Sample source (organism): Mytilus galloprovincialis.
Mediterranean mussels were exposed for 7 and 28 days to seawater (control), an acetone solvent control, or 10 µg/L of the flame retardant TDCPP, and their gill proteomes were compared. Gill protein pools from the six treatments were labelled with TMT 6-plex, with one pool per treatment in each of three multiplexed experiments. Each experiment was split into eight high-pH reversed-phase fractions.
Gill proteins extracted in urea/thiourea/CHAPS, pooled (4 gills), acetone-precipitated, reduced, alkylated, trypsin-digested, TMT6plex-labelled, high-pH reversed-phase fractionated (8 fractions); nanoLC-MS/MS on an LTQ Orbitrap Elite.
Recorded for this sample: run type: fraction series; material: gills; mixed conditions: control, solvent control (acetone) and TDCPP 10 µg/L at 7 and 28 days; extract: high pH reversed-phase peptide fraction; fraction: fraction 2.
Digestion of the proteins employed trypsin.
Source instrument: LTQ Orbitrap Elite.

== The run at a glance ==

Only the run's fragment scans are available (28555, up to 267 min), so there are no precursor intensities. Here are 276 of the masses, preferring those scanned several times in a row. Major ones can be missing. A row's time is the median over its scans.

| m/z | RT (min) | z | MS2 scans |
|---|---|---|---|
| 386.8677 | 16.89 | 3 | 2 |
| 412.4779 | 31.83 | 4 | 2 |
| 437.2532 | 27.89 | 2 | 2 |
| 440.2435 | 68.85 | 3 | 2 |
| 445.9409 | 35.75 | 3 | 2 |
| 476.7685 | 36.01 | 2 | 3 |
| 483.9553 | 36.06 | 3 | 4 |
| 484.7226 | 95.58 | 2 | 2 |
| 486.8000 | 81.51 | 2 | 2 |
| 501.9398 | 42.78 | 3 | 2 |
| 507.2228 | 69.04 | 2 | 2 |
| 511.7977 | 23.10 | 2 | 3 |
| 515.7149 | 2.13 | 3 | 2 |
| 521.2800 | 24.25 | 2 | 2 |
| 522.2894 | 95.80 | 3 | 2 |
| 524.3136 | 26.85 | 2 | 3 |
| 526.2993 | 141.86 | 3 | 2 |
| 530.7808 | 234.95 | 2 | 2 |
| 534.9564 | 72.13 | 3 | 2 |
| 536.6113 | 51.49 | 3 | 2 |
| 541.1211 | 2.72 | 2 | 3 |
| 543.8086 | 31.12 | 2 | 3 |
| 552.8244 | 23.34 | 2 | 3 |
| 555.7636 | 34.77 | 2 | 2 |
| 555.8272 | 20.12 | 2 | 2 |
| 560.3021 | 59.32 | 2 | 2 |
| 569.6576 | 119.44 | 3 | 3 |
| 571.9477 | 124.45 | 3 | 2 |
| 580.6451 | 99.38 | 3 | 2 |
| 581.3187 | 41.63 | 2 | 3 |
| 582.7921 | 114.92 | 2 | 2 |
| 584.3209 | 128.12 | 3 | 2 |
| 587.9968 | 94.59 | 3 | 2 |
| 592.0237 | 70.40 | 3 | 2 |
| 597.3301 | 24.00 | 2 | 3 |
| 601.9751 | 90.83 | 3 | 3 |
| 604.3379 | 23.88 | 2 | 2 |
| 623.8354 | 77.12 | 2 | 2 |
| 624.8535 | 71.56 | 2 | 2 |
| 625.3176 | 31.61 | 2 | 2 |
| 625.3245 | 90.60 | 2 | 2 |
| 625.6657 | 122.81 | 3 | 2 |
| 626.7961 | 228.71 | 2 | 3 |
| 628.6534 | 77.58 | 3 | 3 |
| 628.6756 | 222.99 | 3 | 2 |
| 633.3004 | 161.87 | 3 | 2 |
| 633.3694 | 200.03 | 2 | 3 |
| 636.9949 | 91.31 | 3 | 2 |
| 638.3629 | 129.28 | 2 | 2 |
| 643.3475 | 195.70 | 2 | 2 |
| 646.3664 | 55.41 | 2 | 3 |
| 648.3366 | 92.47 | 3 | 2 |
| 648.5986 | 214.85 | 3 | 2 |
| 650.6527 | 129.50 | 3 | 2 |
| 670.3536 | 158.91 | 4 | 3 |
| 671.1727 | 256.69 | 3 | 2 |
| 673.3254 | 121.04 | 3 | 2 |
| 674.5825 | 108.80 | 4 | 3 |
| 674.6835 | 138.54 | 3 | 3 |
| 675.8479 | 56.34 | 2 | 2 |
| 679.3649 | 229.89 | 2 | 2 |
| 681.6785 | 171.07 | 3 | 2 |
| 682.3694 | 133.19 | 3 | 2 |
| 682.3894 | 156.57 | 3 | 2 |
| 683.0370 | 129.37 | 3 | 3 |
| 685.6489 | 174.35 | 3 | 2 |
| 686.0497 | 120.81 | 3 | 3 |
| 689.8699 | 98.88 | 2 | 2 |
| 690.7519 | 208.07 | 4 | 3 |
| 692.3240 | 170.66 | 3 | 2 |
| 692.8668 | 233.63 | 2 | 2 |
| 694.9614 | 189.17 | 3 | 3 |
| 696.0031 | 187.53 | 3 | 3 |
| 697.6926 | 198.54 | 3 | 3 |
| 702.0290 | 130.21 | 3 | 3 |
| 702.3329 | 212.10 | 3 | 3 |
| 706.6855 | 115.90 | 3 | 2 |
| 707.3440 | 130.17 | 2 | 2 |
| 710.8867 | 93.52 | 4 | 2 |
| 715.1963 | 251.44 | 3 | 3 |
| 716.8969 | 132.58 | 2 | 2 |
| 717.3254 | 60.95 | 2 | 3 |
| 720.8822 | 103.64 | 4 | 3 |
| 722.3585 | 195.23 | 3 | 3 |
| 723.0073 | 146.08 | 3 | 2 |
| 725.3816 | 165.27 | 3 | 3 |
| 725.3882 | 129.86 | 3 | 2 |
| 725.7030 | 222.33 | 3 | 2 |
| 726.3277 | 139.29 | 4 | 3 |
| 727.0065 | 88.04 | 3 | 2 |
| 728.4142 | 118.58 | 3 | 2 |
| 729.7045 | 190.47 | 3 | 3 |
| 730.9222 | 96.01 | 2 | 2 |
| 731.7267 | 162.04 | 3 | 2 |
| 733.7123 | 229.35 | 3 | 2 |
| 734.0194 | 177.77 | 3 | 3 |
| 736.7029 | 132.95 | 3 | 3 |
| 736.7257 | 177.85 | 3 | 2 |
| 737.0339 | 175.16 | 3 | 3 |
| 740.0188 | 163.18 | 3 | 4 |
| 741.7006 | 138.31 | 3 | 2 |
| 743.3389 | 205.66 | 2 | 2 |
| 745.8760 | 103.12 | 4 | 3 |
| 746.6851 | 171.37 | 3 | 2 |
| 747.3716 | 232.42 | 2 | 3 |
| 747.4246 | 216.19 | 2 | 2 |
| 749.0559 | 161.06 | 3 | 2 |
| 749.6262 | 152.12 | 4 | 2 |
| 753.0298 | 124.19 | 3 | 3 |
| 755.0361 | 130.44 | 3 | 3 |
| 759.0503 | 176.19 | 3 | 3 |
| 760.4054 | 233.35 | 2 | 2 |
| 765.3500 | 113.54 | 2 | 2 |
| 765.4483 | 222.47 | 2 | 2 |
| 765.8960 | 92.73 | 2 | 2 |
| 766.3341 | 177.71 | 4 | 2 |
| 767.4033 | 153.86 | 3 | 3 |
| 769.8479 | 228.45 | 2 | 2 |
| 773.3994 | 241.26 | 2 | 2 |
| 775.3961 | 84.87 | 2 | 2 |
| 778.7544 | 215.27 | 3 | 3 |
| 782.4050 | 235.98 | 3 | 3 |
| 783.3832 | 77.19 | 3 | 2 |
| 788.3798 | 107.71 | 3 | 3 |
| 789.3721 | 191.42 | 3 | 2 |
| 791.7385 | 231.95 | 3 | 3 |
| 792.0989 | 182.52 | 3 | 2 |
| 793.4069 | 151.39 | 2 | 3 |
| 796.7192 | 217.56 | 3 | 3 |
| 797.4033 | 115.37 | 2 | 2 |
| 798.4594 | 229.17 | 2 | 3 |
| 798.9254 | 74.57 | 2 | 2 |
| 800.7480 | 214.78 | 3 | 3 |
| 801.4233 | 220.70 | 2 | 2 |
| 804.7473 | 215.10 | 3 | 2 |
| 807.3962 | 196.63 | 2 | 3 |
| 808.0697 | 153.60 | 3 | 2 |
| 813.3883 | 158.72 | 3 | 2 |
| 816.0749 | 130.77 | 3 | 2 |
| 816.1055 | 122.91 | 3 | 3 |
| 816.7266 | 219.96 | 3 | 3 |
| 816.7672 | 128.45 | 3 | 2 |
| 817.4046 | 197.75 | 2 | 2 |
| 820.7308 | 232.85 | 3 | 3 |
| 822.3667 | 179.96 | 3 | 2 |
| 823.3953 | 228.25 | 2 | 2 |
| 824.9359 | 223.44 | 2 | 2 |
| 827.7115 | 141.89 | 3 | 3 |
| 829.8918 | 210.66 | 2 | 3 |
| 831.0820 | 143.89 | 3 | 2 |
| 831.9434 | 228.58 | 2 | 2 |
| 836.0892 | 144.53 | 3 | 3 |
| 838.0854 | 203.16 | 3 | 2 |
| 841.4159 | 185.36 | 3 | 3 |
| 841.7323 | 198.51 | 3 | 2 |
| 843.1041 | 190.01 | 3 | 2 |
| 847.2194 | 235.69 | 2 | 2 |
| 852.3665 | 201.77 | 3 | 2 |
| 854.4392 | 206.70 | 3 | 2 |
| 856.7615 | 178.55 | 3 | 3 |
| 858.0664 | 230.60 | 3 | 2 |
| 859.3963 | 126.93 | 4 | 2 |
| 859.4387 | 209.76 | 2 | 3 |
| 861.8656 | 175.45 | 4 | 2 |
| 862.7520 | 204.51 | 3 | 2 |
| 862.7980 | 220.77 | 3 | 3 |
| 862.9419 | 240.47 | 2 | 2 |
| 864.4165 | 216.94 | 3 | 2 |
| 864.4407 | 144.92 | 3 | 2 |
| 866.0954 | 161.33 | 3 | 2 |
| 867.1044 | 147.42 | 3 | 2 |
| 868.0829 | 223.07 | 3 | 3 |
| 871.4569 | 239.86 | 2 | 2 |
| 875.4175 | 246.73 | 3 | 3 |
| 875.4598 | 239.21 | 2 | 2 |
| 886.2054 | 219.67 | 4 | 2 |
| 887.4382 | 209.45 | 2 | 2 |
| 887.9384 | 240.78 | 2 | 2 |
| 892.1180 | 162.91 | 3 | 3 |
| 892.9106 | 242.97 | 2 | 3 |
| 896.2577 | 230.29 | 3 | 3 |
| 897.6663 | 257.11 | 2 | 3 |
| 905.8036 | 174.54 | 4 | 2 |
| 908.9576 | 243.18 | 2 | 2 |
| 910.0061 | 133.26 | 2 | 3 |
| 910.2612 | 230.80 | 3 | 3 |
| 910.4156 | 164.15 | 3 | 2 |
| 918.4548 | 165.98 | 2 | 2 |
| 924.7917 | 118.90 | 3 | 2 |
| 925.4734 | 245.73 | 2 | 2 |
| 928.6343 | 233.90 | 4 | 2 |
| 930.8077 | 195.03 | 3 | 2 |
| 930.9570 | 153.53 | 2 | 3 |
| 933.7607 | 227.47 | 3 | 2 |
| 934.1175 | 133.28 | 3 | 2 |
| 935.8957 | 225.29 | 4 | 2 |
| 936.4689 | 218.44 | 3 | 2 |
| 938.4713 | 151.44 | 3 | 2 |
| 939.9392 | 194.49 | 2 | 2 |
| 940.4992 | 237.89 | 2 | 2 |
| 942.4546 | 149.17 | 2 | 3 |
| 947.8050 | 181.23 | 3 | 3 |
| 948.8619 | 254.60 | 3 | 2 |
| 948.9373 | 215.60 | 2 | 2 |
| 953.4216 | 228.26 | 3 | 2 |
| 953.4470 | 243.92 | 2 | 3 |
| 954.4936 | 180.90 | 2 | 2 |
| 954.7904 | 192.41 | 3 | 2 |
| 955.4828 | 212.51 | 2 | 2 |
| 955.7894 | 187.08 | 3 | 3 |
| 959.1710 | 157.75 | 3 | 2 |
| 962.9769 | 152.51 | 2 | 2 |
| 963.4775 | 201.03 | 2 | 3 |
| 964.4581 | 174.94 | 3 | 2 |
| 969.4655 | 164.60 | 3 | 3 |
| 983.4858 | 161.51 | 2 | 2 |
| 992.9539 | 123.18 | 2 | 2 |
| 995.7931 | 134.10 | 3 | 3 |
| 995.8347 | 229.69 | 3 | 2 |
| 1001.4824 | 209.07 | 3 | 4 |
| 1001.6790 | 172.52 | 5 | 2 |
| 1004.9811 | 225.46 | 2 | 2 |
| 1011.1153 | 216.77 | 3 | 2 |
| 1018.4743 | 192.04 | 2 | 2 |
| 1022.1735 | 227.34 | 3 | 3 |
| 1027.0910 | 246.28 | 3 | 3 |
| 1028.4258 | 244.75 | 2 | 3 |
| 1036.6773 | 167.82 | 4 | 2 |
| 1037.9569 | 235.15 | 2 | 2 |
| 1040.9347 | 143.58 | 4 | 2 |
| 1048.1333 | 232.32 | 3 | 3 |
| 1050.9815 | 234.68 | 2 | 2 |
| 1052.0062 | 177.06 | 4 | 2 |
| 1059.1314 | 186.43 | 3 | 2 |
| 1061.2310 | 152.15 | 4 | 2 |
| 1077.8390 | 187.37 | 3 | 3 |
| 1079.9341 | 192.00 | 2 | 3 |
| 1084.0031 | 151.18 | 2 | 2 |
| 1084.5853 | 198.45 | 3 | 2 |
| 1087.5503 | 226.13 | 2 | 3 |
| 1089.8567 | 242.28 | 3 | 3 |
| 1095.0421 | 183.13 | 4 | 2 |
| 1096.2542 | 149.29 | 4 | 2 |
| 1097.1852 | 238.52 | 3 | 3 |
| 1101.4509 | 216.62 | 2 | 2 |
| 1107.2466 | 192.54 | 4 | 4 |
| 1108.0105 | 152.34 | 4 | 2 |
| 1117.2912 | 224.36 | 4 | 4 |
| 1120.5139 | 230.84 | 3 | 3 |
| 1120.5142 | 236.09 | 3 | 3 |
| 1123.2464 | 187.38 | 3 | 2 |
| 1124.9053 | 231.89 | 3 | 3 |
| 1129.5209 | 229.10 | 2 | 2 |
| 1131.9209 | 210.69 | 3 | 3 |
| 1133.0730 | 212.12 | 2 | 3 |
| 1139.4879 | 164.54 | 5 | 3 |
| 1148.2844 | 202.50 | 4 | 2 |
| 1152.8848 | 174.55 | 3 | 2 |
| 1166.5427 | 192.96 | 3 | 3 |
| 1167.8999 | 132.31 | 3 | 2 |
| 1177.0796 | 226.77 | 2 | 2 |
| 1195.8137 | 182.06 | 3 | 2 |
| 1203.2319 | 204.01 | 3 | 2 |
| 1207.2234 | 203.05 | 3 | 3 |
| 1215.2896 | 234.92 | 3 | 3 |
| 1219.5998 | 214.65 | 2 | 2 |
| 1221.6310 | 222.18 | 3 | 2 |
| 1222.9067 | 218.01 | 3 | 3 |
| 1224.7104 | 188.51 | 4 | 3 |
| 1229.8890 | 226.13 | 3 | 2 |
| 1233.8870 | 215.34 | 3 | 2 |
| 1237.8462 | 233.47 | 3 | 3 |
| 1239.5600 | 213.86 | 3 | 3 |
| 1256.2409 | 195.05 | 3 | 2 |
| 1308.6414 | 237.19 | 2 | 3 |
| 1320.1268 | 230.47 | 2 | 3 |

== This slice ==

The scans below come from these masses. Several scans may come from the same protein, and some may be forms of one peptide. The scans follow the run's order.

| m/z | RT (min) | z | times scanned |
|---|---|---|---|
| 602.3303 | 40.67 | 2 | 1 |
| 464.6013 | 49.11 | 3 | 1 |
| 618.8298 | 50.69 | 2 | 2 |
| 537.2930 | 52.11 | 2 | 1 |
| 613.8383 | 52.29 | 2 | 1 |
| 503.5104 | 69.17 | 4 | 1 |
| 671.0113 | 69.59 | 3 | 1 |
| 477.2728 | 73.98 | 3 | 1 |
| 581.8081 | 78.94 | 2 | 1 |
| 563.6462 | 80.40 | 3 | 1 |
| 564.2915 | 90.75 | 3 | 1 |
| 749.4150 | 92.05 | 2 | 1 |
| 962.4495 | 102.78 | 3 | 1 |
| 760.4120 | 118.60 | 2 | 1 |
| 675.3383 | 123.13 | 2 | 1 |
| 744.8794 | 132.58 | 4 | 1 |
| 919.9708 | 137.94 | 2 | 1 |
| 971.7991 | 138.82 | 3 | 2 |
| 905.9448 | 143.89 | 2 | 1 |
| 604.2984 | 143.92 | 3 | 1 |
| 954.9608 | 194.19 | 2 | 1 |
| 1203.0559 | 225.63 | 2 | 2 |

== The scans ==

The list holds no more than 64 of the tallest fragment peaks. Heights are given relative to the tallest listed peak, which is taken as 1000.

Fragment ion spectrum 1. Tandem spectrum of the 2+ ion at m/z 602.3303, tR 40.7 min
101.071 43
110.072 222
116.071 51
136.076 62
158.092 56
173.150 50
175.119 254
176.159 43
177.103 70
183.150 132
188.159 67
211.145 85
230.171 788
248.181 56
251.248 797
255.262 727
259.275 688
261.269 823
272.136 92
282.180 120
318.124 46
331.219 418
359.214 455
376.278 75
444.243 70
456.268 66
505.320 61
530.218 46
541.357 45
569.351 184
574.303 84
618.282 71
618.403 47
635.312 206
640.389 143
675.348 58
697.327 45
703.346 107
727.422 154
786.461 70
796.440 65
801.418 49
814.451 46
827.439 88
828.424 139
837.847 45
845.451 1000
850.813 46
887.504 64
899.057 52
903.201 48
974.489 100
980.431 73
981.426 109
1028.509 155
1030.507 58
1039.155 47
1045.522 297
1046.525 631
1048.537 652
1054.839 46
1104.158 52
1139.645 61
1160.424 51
Labelled peaks:
mz,ion
175.119,y1
635.312,y6
845.451,y8
359.214,b1
456.268,b2
569.351,b3
640.389,b4
727.422,b5
814.451,b6
158.092,y1-NH3
272.136,y2-NH3
618.282,y6-NH3
827.439,y8-H2O
828.424,y8-NH3
796.440,b6-H2O
331.219,a1
541.357,a3
786.461,a6
282.180,internal-PIA
230.171,tag ion
Putative peptide: [TMT6plex]-EPIASSTNR (almost certain, 99%)
Source protein: Spectrin alpha (MGAL_10B045158, A0A8B6D980)

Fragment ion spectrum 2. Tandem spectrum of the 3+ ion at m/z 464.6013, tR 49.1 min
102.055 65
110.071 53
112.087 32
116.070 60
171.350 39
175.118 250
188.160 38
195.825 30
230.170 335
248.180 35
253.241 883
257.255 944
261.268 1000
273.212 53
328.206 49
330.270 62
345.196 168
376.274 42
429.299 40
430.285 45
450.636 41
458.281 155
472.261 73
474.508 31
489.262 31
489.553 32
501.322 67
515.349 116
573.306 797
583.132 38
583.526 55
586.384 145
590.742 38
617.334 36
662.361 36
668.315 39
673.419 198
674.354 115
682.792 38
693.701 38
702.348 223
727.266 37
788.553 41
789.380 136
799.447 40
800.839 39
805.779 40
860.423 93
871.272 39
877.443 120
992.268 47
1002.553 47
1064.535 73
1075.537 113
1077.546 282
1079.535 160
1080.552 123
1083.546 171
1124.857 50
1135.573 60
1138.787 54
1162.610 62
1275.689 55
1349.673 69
Labelled peaks:
mz,ion
175.118,y1
345.196,b1
458.281,b2
573.306,b3
702.348,b4
789.380,b5
860.423,b6
515.349,y2-NH3
586.384,y3-NH3
673.419,y4-NH3
430.285,a2
674.354,a4
102.055,imm(E)
112.087,imm(R-NH3)
230.170,tag ion
Putative peptide: [TMT6plex]-DLDESAK[TMT6plex]R (highly likely, 90%)
Source protein: Spectrin alpha (MGAL_10B045158, A0A8B6D980)

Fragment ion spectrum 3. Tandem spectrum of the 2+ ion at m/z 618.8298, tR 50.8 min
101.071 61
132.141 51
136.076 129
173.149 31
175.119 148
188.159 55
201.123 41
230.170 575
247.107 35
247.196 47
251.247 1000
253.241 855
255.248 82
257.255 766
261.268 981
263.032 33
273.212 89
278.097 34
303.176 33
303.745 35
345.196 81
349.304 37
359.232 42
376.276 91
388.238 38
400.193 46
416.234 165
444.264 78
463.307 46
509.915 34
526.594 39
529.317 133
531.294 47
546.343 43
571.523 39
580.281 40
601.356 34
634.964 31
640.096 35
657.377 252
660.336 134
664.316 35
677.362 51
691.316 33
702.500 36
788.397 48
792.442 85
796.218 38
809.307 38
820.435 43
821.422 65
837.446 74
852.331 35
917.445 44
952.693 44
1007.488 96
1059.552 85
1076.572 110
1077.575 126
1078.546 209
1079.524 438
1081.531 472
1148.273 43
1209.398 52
Labelled peaks:
mz,ion
175.119,y1
303.176,y2
580.281,y4
821.422,y6
416.234,b2
529.317,b3
657.377,b4
820.435,b5
400.193,y3-NH3
691.316,y5-NH3
917.445,b6-NH3
388.238,a2
792.442,a5
101.071,imm(Q)
136.076,imm(Y)
230.170,tag ion
Putative peptide: [TMT6plex]-GEIQYNQR (highly likely, 90%)
Source protein: Cilia- and flagella-associated protein 58 central coiled coil domain-containing protein (MGAL_10B051439, A0A8B6DNA9)

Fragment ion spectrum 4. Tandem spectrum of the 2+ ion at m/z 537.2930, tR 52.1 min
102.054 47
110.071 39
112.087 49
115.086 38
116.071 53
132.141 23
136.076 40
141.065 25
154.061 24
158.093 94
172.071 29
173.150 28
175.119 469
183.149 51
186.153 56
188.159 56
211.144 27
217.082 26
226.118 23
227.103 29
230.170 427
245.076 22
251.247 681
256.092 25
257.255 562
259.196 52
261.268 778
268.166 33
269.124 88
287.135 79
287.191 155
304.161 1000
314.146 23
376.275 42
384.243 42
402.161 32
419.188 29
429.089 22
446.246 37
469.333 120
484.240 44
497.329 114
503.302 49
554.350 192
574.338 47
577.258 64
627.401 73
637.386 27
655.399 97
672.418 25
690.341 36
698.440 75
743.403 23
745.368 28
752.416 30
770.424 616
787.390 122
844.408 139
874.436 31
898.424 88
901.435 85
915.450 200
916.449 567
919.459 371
Labelled peaks:
mz,ion
175.119,y1
304.161,y2
419.188,y3
577.258,y5
690.341,y6
787.390,y7
287.191,b1
384.243,b2
497.329,b3
554.350,b4
655.399,b5
770.424,b6
158.093,y1-NH3
287.135,y2-NH3
402.161,y3-NH3
637.386,b5-H2O
752.416,b6-H2O
259.196,a1
469.333,a3
627.401,a5
268.166,internal-PLG
484.240,internal-PLGTD
102.054,imm(E)
112.087,imm(R-NH3)
230.170,tag ion
Putative peptide: [TMT6plex]-GPLGTDER (almost certain, 99%)
Source protein: ATP synthase subunit alpha (MGAL_10B056553, A0A8B6CRC1)

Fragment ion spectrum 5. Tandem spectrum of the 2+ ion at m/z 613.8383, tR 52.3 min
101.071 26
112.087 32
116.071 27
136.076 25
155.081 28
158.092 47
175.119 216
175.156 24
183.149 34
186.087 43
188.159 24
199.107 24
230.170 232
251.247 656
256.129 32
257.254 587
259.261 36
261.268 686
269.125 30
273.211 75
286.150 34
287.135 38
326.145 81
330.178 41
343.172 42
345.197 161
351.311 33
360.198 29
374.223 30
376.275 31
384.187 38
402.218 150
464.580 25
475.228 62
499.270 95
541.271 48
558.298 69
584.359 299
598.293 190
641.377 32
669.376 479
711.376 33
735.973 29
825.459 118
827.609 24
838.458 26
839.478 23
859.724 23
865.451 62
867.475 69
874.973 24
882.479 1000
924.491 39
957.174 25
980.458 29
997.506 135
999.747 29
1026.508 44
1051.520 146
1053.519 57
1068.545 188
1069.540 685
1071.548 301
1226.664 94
Labelled peaks:
mz,ion
175.119,y1
360.198,y3
558.298,y5
825.459,y8
882.479,y9
345.197,b1
402.218,b2
499.270,b3
669.376,b5
867.475,b7
924.491,b8
158.092,y1-NH3
286.150,y2-NH3
343.172,y3-NH3
541.271,y5-NH3
598.293,y6-NH3
711.376,y7-NH3
865.451,y9-NH3
374.223,a2
641.377,a5
839.478,a7
1226.664,p
256.129,internal-GPT
269.125,internal-TGQ-H2O
287.135,internal-TGQ
384.187,internal-PTGQ
101.071,imm(Q)
112.087,imm(R-NH3)
230.170,tag ion
Putative peptide: [TMT6plex]-DGPIGPTGQR (almost certain, 99%)
Source protein: Collagen, type V/XI/XXIV/XXVII, alpha (MGAL_10B040765, A0A8B6G747)

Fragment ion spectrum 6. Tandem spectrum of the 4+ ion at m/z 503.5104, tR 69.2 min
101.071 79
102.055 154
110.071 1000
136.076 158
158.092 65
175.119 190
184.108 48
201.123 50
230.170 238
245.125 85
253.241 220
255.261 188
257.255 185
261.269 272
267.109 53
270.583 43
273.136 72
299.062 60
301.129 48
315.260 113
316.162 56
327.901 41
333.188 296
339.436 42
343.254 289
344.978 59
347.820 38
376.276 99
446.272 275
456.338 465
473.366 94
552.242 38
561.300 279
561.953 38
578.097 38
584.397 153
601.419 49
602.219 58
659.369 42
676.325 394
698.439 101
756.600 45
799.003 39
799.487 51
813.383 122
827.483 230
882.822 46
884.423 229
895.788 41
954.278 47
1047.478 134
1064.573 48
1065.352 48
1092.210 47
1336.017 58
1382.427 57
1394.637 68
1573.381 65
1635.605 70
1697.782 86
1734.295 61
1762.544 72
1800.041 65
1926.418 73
Labelled peaks:
mz,ion
175.119,y1
333.188,y3
446.272,y4
561.300,y5
676.325,y6
813.383,y7
884.423,y8
1047.478,y9
343.254,b1
456.338,b2
584.397,b3
698.439,b4
827.483,b5
158.092,y1-NH3
245.125,y2-NH3
316.162,y3-NH3
315.260,a1
799.487,a5
267.109,internal-EH
273.136,internal-HY-CO
301.129,internal-HY
101.071,imm(Q)
102.055,imm(E)
110.071,imm(H)
136.076,imm(Y)
230.170,tag ion
Putative peptide: [TMT6plex]-LIQNEHYAHDDIASR (almost certain, 99%)
Source protein: Spectrin alpha (MGAL_10B045158, A0A8B6D980)

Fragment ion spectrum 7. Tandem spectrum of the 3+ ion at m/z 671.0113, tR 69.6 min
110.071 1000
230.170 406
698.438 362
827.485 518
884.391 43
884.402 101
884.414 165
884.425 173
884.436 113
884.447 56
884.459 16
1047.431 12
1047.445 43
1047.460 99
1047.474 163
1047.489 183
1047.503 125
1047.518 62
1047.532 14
Same neutral mass as scan 6, in a different charge state and at about the same time. Shared peaks include scan 6's b4, b5, y8 and y9.
Labelled peaks:
mz,ion
884.425,y8
1047.489,y9
698.438,b4
827.485,b5
110.071,imm(H)
230.170,tag ion
Putative peptide: [TMT6plex]-LIQNEHYAHDDIASR (highly likely, 90%)
Source protein: Spectrin alpha (MGAL_10B045158, A0A8B6D980)

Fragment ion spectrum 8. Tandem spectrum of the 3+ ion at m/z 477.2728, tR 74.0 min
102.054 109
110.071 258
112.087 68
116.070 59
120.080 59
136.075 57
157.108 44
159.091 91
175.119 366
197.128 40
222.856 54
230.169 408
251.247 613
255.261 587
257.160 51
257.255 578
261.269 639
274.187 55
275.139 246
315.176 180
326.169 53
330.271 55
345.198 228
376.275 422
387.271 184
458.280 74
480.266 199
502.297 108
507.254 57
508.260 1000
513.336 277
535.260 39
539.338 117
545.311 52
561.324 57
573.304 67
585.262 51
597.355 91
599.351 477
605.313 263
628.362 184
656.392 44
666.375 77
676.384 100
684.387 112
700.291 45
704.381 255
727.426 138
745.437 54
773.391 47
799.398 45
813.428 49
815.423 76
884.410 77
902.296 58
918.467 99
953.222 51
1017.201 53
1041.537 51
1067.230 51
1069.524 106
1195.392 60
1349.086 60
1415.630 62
Labelled peaks:
mz,ion
175.119,y1
274.187,y2
387.271,y3
502.297,y4
599.351,y5
815.423,y7
458.280,b2
157.108,y1-H2O
257.160,y2-NH3
1069.524,y9-NH3
597.355,b3-NH3
684.387,b4-NH3
813.428,b5-NH3
102.054,imm(E)
112.087,imm(R-NH3)
230.169,tag ion
Putative peptide: [TMT6plex]-IDRSEPDLVR with an M+1 precursor (almost certain, 99%)
Source protein: FERM domain-containing protein (MGAL_10B020586, A0A8B6CA82)

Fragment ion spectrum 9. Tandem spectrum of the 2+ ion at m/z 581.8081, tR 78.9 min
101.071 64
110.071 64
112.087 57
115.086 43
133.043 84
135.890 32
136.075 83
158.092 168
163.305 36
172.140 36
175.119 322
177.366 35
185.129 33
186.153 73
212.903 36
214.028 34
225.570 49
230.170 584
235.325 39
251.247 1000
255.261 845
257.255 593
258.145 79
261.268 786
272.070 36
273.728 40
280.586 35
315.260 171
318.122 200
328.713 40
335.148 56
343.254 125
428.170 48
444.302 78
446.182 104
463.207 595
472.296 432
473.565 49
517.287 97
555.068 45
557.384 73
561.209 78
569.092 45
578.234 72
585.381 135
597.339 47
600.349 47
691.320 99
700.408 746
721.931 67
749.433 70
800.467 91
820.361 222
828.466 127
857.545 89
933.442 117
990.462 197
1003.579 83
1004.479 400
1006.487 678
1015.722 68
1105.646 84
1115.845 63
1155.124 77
Labelled peaks:
mz,ion
175.119,y1
335.148,y2
463.207,y3
578.234,y4
691.320,y5
820.361,y6
343.254,b1
472.296,b2
585.381,b3
700.408,b4
828.466,b5
158.092,y1-NH3
318.122,y2-NH3
446.182,y3-NH3
561.209,y4-NH3
315.260,a1
444.302,a2
557.384,a3
800.467,a5
101.071,imm(Q)
112.087,imm(R-NH3)
133.043,imm(C(cam))
230.170,tag ion
Putative peptide: [TMT6plex]-IEIDQC[Carbamidomethyl]R (highly likely, 95%)
Source protein: Kinesin-like protein (MGAL_10B032452, A0A8B6EJE5)

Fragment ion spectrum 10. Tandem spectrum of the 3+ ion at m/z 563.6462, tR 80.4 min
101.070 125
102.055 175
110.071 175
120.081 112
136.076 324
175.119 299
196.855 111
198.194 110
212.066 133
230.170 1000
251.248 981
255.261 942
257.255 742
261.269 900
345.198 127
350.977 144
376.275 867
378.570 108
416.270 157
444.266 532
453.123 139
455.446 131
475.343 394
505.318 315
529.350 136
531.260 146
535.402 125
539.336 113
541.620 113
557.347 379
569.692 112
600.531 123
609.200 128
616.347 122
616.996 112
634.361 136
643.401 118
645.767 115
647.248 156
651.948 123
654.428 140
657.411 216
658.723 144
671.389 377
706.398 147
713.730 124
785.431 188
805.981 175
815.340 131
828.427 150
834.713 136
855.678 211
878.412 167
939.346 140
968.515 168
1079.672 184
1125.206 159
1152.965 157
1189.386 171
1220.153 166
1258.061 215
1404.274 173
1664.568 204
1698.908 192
Labelled peaks:
mz,ion
376.275,y1
505.318,y2
634.361,y3
345.198,b1
444.266,b2
557.347,b3
671.389,b4
785.431,b5
616.347,y3-H2O
539.336,b3-H2O
416.270,a2
529.350,a3
643.401,a4
101.070,imm(Q)
102.055,imm(E)
230.170,tag ion
Putative peptide: [TMT6plex]-DVINNQAAEEK[TMT6plex] (almost certain, 98%)
Source protein: Cilia- and flagella-associated protein 58 central coiled coil domain-containing protein (MGAL_10B051439, A0A8B6DNA9)

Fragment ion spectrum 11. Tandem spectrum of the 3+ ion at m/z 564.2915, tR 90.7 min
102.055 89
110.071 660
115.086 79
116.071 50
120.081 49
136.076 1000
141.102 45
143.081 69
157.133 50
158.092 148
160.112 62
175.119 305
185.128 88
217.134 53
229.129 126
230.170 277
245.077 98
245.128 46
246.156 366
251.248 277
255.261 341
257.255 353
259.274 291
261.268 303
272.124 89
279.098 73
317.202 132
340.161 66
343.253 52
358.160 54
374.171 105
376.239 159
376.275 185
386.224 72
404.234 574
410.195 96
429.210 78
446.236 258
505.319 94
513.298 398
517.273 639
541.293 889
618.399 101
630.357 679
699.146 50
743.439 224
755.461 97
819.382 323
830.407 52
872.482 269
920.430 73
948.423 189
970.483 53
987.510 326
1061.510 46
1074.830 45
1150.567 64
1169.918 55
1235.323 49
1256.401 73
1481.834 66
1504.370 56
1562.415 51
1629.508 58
Labelled peaks:
mz,ion
175.119,y1
246.156,y2
446.236,y4
517.273,y5
630.357,y6
743.439,y7
872.482,y8
987.510,y9
1150.567,y10
317.202,b1
404.234,b2
541.293,b3
819.382,b5
410.195,b5++
948.423,b6
1061.510,b7
158.092,y1-NH3
229.129,y2-NH3
429.210,y4-NH3
970.483,y9-NH3
386.224,b2-H2O
376.239,a2
513.298,a3
920.430,a6
115.086,internal-AA-CO
143.081,internal-AA
157.133,internal-LA-CO
185.128,internal-LA
245.077,internal-DE
272.124,internal-AAE
279.098,internal-YD
358.160,internal-DEL
102.055,imm(E)
110.071,imm(H)
136.076,imm(Y)
230.170,tag ion
Putative peptide: [TMT6plex]-SSHYDELLAAEAR (almost certain, 99%)
Source protein: Staphylococcal nuclease domain-containing protein 1 (MGAL_10B092222A, A0A8B6CGD1)

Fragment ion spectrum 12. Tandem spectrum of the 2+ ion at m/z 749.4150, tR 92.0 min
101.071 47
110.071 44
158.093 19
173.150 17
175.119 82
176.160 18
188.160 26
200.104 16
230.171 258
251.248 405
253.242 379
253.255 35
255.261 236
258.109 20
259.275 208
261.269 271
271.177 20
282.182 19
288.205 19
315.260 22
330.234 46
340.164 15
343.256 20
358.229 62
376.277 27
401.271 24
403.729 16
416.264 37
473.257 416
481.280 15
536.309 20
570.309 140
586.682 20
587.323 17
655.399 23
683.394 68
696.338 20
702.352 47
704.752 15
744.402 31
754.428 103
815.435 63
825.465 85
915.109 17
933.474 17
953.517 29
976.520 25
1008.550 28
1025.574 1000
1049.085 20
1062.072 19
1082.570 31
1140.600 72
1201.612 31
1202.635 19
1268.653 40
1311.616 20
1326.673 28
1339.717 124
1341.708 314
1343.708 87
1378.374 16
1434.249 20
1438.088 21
Labelled peaks:
mz,ion
175.119,y1
288.205,y2
416.264,y3
744.402,y6
815.435,y7
1025.574,y9
1140.600,y10
358.229,b1
473.257,b2
570.309,b3
683.394,b4
754.428,b5
825.465,b6
953.517,b7
1082.570,b8
158.093,y1-NH3
271.177,y2-NH3
1008.550,y9-NH3
330.234,a1
655.399,a4
200.104,internal-AQ
258.109,internal-QE
282.182,internal-PLA
481.280,internal-PLAAQ
101.071,imm(Q)
230.171,tag ion
Putative peptide: [TMT6plex]-QDPLAAQEQLR (almost certain, 99%)
Source protein: Cilia- and flagella-associated protein 91 (MGAL_10B051576, A0A8B6EW69)

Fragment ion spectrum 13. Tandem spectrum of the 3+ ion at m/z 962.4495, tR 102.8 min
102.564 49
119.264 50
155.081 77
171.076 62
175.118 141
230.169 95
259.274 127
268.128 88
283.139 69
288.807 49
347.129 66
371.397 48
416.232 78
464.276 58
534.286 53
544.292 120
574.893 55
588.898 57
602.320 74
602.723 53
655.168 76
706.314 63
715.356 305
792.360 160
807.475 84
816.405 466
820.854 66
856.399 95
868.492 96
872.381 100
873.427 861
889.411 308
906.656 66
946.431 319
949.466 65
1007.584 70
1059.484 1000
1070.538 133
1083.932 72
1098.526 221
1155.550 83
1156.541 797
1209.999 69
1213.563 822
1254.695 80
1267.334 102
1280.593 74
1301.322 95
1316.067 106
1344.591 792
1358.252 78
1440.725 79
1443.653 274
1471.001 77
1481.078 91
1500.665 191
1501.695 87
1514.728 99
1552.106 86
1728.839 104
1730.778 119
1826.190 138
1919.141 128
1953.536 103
Labelled peaks:
mz,ion
175.118,y1
792.360,y7
889.411,y8
946.431,y9
1059.484,y10
1156.541,y11
1213.563,y12
1344.591,y13
1443.653,y14
1500.665,y15
1730.778,y17
416.232,b2
544.292,b3
715.356,b5
816.405,b6
873.427,b7
1098.526,b9
1155.550,b10
872.381,y8-NH3
856.399,b7-NH3
1070.538,a9
155.081,internal-GP
171.076,internal-P[Oxidation]G
268.128,internal-GPP[Oxidation]
283.139,internal-GPQ
230.169,tag ion
Putative peptide: [TMT6plex]-GEQGNTGPQGETGVMGPP[Oxidation]GPP[Oxidation]GFQGDR (more likely than not, 75%)
Source protein: Collagen, type V/XI/XXIV/XXVII, alpha (MGAL_10B040765, A0A8B6G747), if the peptide is right

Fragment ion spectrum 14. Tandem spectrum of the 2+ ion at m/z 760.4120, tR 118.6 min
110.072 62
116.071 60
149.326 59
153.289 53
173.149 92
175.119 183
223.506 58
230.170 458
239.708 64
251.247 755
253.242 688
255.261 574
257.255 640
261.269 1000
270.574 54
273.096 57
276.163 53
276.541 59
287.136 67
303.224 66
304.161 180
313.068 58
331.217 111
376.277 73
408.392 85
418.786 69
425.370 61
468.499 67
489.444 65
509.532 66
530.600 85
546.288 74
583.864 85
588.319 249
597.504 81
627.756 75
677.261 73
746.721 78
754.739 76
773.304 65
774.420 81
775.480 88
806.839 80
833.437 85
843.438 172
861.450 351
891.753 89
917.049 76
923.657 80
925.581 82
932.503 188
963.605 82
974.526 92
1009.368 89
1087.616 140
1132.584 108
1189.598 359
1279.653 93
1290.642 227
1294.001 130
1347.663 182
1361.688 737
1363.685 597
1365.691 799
Labelled peaks:
mz,ion
175.119,y1
304.161,y2
546.288,y4
833.437,y7
932.503,y8
1132.584,y10
1189.598,y11
331.217,b1
588.319,b4
774.420,b6
861.450,b7
974.526,b8
1087.616,b9
287.136,y2-NH3
843.438,b7-H2O
303.224,a1
230.170,tag ion
Putative peptide: [TMT6plex]-TGAEVSSILEER (almost certain, 99%)
Source protein: ATP synthase subunit alpha (MGAL_10B056553, A0A8B6CRC1)

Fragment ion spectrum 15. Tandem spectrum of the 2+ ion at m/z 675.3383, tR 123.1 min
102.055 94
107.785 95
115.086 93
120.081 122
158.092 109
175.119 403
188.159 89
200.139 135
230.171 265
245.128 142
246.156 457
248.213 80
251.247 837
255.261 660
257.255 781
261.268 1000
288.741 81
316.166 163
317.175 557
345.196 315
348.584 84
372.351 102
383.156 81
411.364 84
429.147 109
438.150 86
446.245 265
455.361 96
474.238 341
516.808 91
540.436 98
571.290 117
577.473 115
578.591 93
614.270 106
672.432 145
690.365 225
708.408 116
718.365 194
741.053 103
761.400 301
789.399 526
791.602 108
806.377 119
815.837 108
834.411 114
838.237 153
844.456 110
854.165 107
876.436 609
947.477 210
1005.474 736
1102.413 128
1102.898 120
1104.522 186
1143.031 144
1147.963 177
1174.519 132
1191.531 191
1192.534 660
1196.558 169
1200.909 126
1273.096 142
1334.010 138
Labelled peaks:
mz,ion
175.119,y1
246.156,y2
876.436,y7
1005.474,y8
345.196,b1
474.238,b2
571.290,b3
718.365,b4
789.399,b5
1104.522,b7
158.092,y1-NH3
446.245,a2
690.365,a4
761.400,a5
316.166,internal-PFA
102.055,imm(E)
120.081,imm(F)
230.171,tag ion
Putative peptide: [TMT6plex]-DEPFAWEAR (almost certain, 99%)
Source protein: Staphylococcal nuclease domain-containing protein 1 (MGAL_10B092222A, A0A8B6CGD1)

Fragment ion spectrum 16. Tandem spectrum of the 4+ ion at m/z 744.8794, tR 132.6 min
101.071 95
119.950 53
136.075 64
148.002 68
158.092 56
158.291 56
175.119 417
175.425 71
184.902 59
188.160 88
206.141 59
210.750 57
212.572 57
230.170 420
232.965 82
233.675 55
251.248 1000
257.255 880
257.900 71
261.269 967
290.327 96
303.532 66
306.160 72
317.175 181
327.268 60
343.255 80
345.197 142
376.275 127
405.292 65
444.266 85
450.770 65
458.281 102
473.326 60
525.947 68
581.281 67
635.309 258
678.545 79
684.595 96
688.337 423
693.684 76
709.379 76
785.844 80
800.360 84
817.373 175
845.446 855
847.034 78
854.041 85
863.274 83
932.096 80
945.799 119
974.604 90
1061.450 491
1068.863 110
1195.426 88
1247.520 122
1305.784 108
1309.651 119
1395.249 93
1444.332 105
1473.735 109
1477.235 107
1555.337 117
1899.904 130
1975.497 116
Compared with scan 1, the neutral mass is about 1772.84 Da heavier. Shared peaks include scan 1's y1, y6 and y8.
Labelled peaks:
mz,ion
175.119,y1
635.309,y6
845.446,y8
345.197,b1
444.266,b2
688.337,b4
817.373,b5
1061.450,b7
1247.520,b8
158.092,y1-NH3
230.170,tag ion
Putative peptide: [TMT6plex]-DVEDEEDWIREK[TMT6plex]EPIASSTNR (highly likely, 90%)
Source protein: Spectrin alpha (MGAL_10B045158, A0A8B6D980)

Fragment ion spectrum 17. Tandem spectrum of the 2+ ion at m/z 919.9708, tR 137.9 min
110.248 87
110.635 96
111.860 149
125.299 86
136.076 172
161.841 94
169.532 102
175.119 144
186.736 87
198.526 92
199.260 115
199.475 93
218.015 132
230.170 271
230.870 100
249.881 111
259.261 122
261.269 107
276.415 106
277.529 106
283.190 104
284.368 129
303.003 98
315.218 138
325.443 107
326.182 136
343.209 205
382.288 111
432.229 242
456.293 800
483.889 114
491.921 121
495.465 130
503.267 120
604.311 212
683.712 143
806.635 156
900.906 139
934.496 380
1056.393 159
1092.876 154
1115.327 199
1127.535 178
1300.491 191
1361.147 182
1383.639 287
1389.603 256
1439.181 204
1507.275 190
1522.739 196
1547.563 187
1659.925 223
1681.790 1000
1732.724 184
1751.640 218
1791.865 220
Labelled peaks:
mz,ion
175.119,y1
343.209,y3
456.293,y4
934.496,y8
1522.739,y14
432.229,b2
503.267,b3
604.311,b4
1383.639,b11
326.182,y3-NH3
136.076,imm(Y)
230.170,tag ion
Putative peptide: [TMT6plex]-SDATSVDSYIDLPAR (almost certain, 99%)
Source protein: Apextrin C-terminal domain-containing protein (MGAL_10B021265, A0A8B6GA86)

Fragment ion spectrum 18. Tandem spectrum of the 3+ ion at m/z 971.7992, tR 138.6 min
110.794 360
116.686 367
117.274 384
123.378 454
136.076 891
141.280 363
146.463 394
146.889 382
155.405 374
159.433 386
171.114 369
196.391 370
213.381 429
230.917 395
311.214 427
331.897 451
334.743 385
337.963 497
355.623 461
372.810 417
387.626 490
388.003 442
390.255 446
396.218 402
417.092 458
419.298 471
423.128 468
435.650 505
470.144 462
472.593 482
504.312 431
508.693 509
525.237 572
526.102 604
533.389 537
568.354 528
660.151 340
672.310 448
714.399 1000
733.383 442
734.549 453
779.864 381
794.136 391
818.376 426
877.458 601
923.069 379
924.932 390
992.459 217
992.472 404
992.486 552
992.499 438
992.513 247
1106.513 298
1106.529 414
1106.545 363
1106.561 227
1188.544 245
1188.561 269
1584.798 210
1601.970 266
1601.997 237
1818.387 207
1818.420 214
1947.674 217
Labelled peaks:
mz,ion
818.376,y7
1188.561,y10
714.399,b4
877.458,b5
992.486,b6
1106.529,b7
136.076,imm(Y)
Putative peptide: [TMT6plex]-LQQDYDNQLTNYEQLNADQQSR (highly likely, 90%)
Source protein: Cilia- and flagella-associated protein 58 central coiled coil domain-containing protein (MGAL_10B051439, A0A8B6DNA9)

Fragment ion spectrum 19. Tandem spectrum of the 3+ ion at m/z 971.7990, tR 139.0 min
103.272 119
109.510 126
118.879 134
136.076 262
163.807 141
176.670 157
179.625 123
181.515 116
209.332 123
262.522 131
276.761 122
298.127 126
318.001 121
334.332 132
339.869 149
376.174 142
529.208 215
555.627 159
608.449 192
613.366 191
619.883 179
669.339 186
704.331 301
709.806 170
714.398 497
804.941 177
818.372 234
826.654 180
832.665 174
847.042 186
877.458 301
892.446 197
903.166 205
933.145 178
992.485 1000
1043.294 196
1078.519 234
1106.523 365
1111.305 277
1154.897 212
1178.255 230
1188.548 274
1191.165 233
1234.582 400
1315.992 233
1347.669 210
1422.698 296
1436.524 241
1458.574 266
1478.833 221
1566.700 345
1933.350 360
The same precursor as scan 18 and at about the same time. The peaks in common include that scan's b4, b5, b6, b7, y7 and y10.
Labelled peaks:
mz,ion
704.331,y6
818.372,y7
1188.548,y10
1566.700,y13
714.398,b4
877.458,b5
992.485,b6
1106.523,b7
1234.582,b8
1347.669,b9
136.076,imm(Y)
Putative peptide: [TMT6plex]-LQQDYDNQLTNYEQLNADQQSR (highly likely, 90%)
Source protein: Cilia- and flagella-associated protein 58 central coiled coil domain-containing protein (MGAL_10B051439, A0A8B6DNA9)

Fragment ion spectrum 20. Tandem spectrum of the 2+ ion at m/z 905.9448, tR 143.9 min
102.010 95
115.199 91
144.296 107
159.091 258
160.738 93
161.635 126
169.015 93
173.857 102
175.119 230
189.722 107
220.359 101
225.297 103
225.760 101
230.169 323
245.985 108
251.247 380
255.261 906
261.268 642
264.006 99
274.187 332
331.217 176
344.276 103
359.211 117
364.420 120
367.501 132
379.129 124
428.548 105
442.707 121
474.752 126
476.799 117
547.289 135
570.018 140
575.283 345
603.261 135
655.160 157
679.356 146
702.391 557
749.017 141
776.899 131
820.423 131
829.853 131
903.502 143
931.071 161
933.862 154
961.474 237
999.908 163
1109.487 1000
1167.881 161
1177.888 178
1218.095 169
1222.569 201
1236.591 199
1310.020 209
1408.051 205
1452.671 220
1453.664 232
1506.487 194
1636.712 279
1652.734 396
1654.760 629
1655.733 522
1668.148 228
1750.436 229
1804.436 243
Labelled peaks:
mz,ion
175.119,y1
274.187,y2
702.391,y5
961.474,y8
1236.591,y10
1452.671,y12
359.211,b1
575.283,b3
1109.487,b8
1222.569,b9
331.217,a1
547.289,a3
159.091,imm(W)
230.169,tag ion
1453.664,y12 iso1
Putative peptide: [TMT6plex]-ESEFQSGDLWEVR (almost certain, 99%)
Source protein: Transgelin-like protein-6 (A0A0K0YB42)

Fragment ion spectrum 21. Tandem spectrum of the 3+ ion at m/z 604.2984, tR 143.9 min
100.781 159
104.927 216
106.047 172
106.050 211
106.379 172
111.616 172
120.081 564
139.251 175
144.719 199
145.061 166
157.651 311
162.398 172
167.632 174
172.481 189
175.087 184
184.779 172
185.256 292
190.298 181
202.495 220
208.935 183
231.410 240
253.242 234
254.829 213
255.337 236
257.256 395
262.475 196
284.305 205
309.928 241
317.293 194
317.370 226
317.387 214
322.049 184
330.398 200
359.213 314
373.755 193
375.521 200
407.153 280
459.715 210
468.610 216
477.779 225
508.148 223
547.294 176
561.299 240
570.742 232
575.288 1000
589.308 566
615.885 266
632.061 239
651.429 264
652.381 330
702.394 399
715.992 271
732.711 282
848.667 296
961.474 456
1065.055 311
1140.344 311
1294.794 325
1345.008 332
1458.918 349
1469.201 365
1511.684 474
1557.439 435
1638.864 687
Same neutral mass as scan 20, in a different charge state and at about the same time. Shared peaks include scan 20's b1, b3, y5 and y8.
Labelled peaks:
mz,ion
589.308,y4
702.394,y5
961.474,y8
359.213,b1
575.288,b3
547.294,a3
120.081,imm(F)
Putative peptide: [TMT6plex]-ESEFQSGDLWEVR (highly likely, 90%)
Source protein: Transgelin-like protein-6 (A0A0K0YB42)

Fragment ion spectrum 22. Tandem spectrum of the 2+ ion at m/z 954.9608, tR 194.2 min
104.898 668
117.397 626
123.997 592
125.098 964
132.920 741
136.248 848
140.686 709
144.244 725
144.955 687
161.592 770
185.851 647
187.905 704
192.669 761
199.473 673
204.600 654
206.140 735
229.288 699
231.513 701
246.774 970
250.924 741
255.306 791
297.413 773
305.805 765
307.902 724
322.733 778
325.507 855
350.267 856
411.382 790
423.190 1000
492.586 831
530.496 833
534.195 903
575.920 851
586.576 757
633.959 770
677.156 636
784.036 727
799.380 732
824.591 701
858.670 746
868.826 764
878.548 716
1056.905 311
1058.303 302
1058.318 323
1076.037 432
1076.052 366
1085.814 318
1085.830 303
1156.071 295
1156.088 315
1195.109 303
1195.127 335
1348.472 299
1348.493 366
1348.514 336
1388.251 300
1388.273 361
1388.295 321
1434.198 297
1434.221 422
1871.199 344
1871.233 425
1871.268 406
Labelled peaks: none made
Putative peptide: no peptide assigned

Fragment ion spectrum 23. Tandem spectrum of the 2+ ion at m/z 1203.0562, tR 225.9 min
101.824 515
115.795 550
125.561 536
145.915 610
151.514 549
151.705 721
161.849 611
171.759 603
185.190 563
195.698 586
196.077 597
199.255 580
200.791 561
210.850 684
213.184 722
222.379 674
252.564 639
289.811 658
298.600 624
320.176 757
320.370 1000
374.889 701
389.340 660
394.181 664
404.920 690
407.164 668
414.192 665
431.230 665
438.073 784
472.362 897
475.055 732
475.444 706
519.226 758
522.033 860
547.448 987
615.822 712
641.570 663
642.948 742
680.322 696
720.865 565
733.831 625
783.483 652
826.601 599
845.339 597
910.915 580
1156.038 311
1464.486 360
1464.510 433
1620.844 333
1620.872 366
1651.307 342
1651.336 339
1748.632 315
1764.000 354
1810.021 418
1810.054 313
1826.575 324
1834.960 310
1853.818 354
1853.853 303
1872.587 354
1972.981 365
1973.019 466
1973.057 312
Labelled peaks: none made
Putative peptide: not identified

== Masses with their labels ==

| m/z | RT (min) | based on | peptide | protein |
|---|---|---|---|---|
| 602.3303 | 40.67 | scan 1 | [TMT6plex]-EPIASSTNR | Spectrin alpha (A0A8B6D980) |
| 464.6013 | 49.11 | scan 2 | [TMT6plex]-DLDESAK[TMT6plex]R | Spectrin alpha (A0A8B6D980) |
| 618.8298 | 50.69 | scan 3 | [TMT6plex]-GEIQYNQR | Cilia- and flagella-associated protein 58 central coiled coil domain-containing protein (A0A8B6DNA9) |
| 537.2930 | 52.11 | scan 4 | [TMT6plex]-GPLGTDER | ATP synthase subunit alpha (A0A8B6CRC1) |
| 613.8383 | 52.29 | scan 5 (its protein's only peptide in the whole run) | [TMT6plex]-DGPIGPTGQR | Collagen, type V/XI/XXIV/XXVII, alpha (A0A8B6G747) (rests on one peptide) |
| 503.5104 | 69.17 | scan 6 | [TMT6plex]-LIQNEHYAHDDIASR | Spectrin alpha (A0A8B6D980) |
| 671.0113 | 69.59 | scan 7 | [TMT6plex]-LIQNEHYAHDDIASR | Spectrin alpha (A0A8B6D980) |
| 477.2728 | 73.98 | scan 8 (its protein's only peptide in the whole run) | [TMT6plex]-IDRSEPDLVR with an M+1 precursor | FERM domain-containing protein (A0A8B6CA82) (rests on one peptide) |
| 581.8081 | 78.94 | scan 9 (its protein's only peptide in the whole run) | [TMT6plex]-IEIDQC[Carbamidomethyl]R | Kinesin-like protein (A0A8B6EJE5) (rests on one peptide) |
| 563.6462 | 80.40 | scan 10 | [TMT6plex]-DVINNQAAEEK[TMT6plex] | Cilia- and flagella-associated protein 58 central coiled coil domain-containing protein (A0A8B6DNA9) |
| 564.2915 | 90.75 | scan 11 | [TMT6plex]-SSHYDELLAAEAR | Staphylococcal nuclease domain-containing protein 1 (A0A8B6CGD1) |
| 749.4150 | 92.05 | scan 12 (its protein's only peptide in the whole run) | [TMT6plex]-QDPLAAQEQLR | Cilia- and flagella-associated protein 91 (A0A8B6EW69) (rests on one peptide) |
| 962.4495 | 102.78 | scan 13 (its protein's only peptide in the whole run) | [TMT6plex]-GEQGNTGPQGETGVMGPP[Oxidation]GPP[Oxidation]GFQGDR (uncertain) | Collagen, type V/XI/XXIV/XXVII, alpha (A0A8B6G747), if the peptide is right (rests on one peptide) |
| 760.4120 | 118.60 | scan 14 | [TMT6plex]-TGAEVSSILEER | ATP synthase subunit alpha (A0A8B6CRC1) |
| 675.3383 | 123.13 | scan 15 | [TMT6plex]-DEPFAWEAR | Staphylococcal nuclease domain-containing protein 1 (A0A8B6CGD1) |
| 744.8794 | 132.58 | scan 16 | [TMT6plex]-DVEDEEDWIREK[TMT6plex]EPIASSTNR | Spectrin alpha (A0A8B6D980) |
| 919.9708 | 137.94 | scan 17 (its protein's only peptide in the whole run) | [TMT6plex]-SDATSVDSYIDLPAR | Apextrin C-terminal domain-containing protein (A0A8B6GA86) (rests on one peptide) |
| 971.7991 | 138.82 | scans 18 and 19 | [TMT6plex]-LQQDYDNQLTNYEQLNADQQSR | Cilia- and flagella-associated protein 58 central coiled coil domain-containing protein (A0A8B6DNA9) |
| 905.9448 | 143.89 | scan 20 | [TMT6plex]-ESEFQSGDLWEVR | Transgelin-like protein-6 (A0A0K0YB42) |
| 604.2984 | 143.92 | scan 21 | [TMT6plex]-ESEFQSGDLWEVR | Transgelin-like protein-6 (A0A0K0YB42) |
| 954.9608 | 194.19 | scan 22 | unassigned | - |
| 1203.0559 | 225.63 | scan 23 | unassigned | - |

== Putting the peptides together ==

- Scans 1, 2, 6, 7 and 16: 4 peptides of Spectrin alpha (MGAL_10B045158, A0A8B6D980). These scans cover residues 536-550, 795-815 and 1238-1245 of its 2411 residues.
- Scans 3, 10, 18 and 19: 3 peptides of Cilia- and flagella-associated protein 58 central coiled coil domain-containing protein (MGAL_10B051439, A0A8B6DNA9). These scans cover residues 285-306, 574-584 and 642-649 of its 876 residues.
- Scans 4 and 14: 2 peptides of ATP synthase subunit alpha (MGAL_10B056553, A0A8B6CRC1). These scans cover residues 45-56 and 160-167 of its 551 residues.
- Scans 11 and 15: 2 peptides of Staphylococcal nuclease domain-containing protein 1 (MGAL_10B092222A, A0A8B6CGD1). These scans cover residues 126-134 and 520-532 of its 955 residues.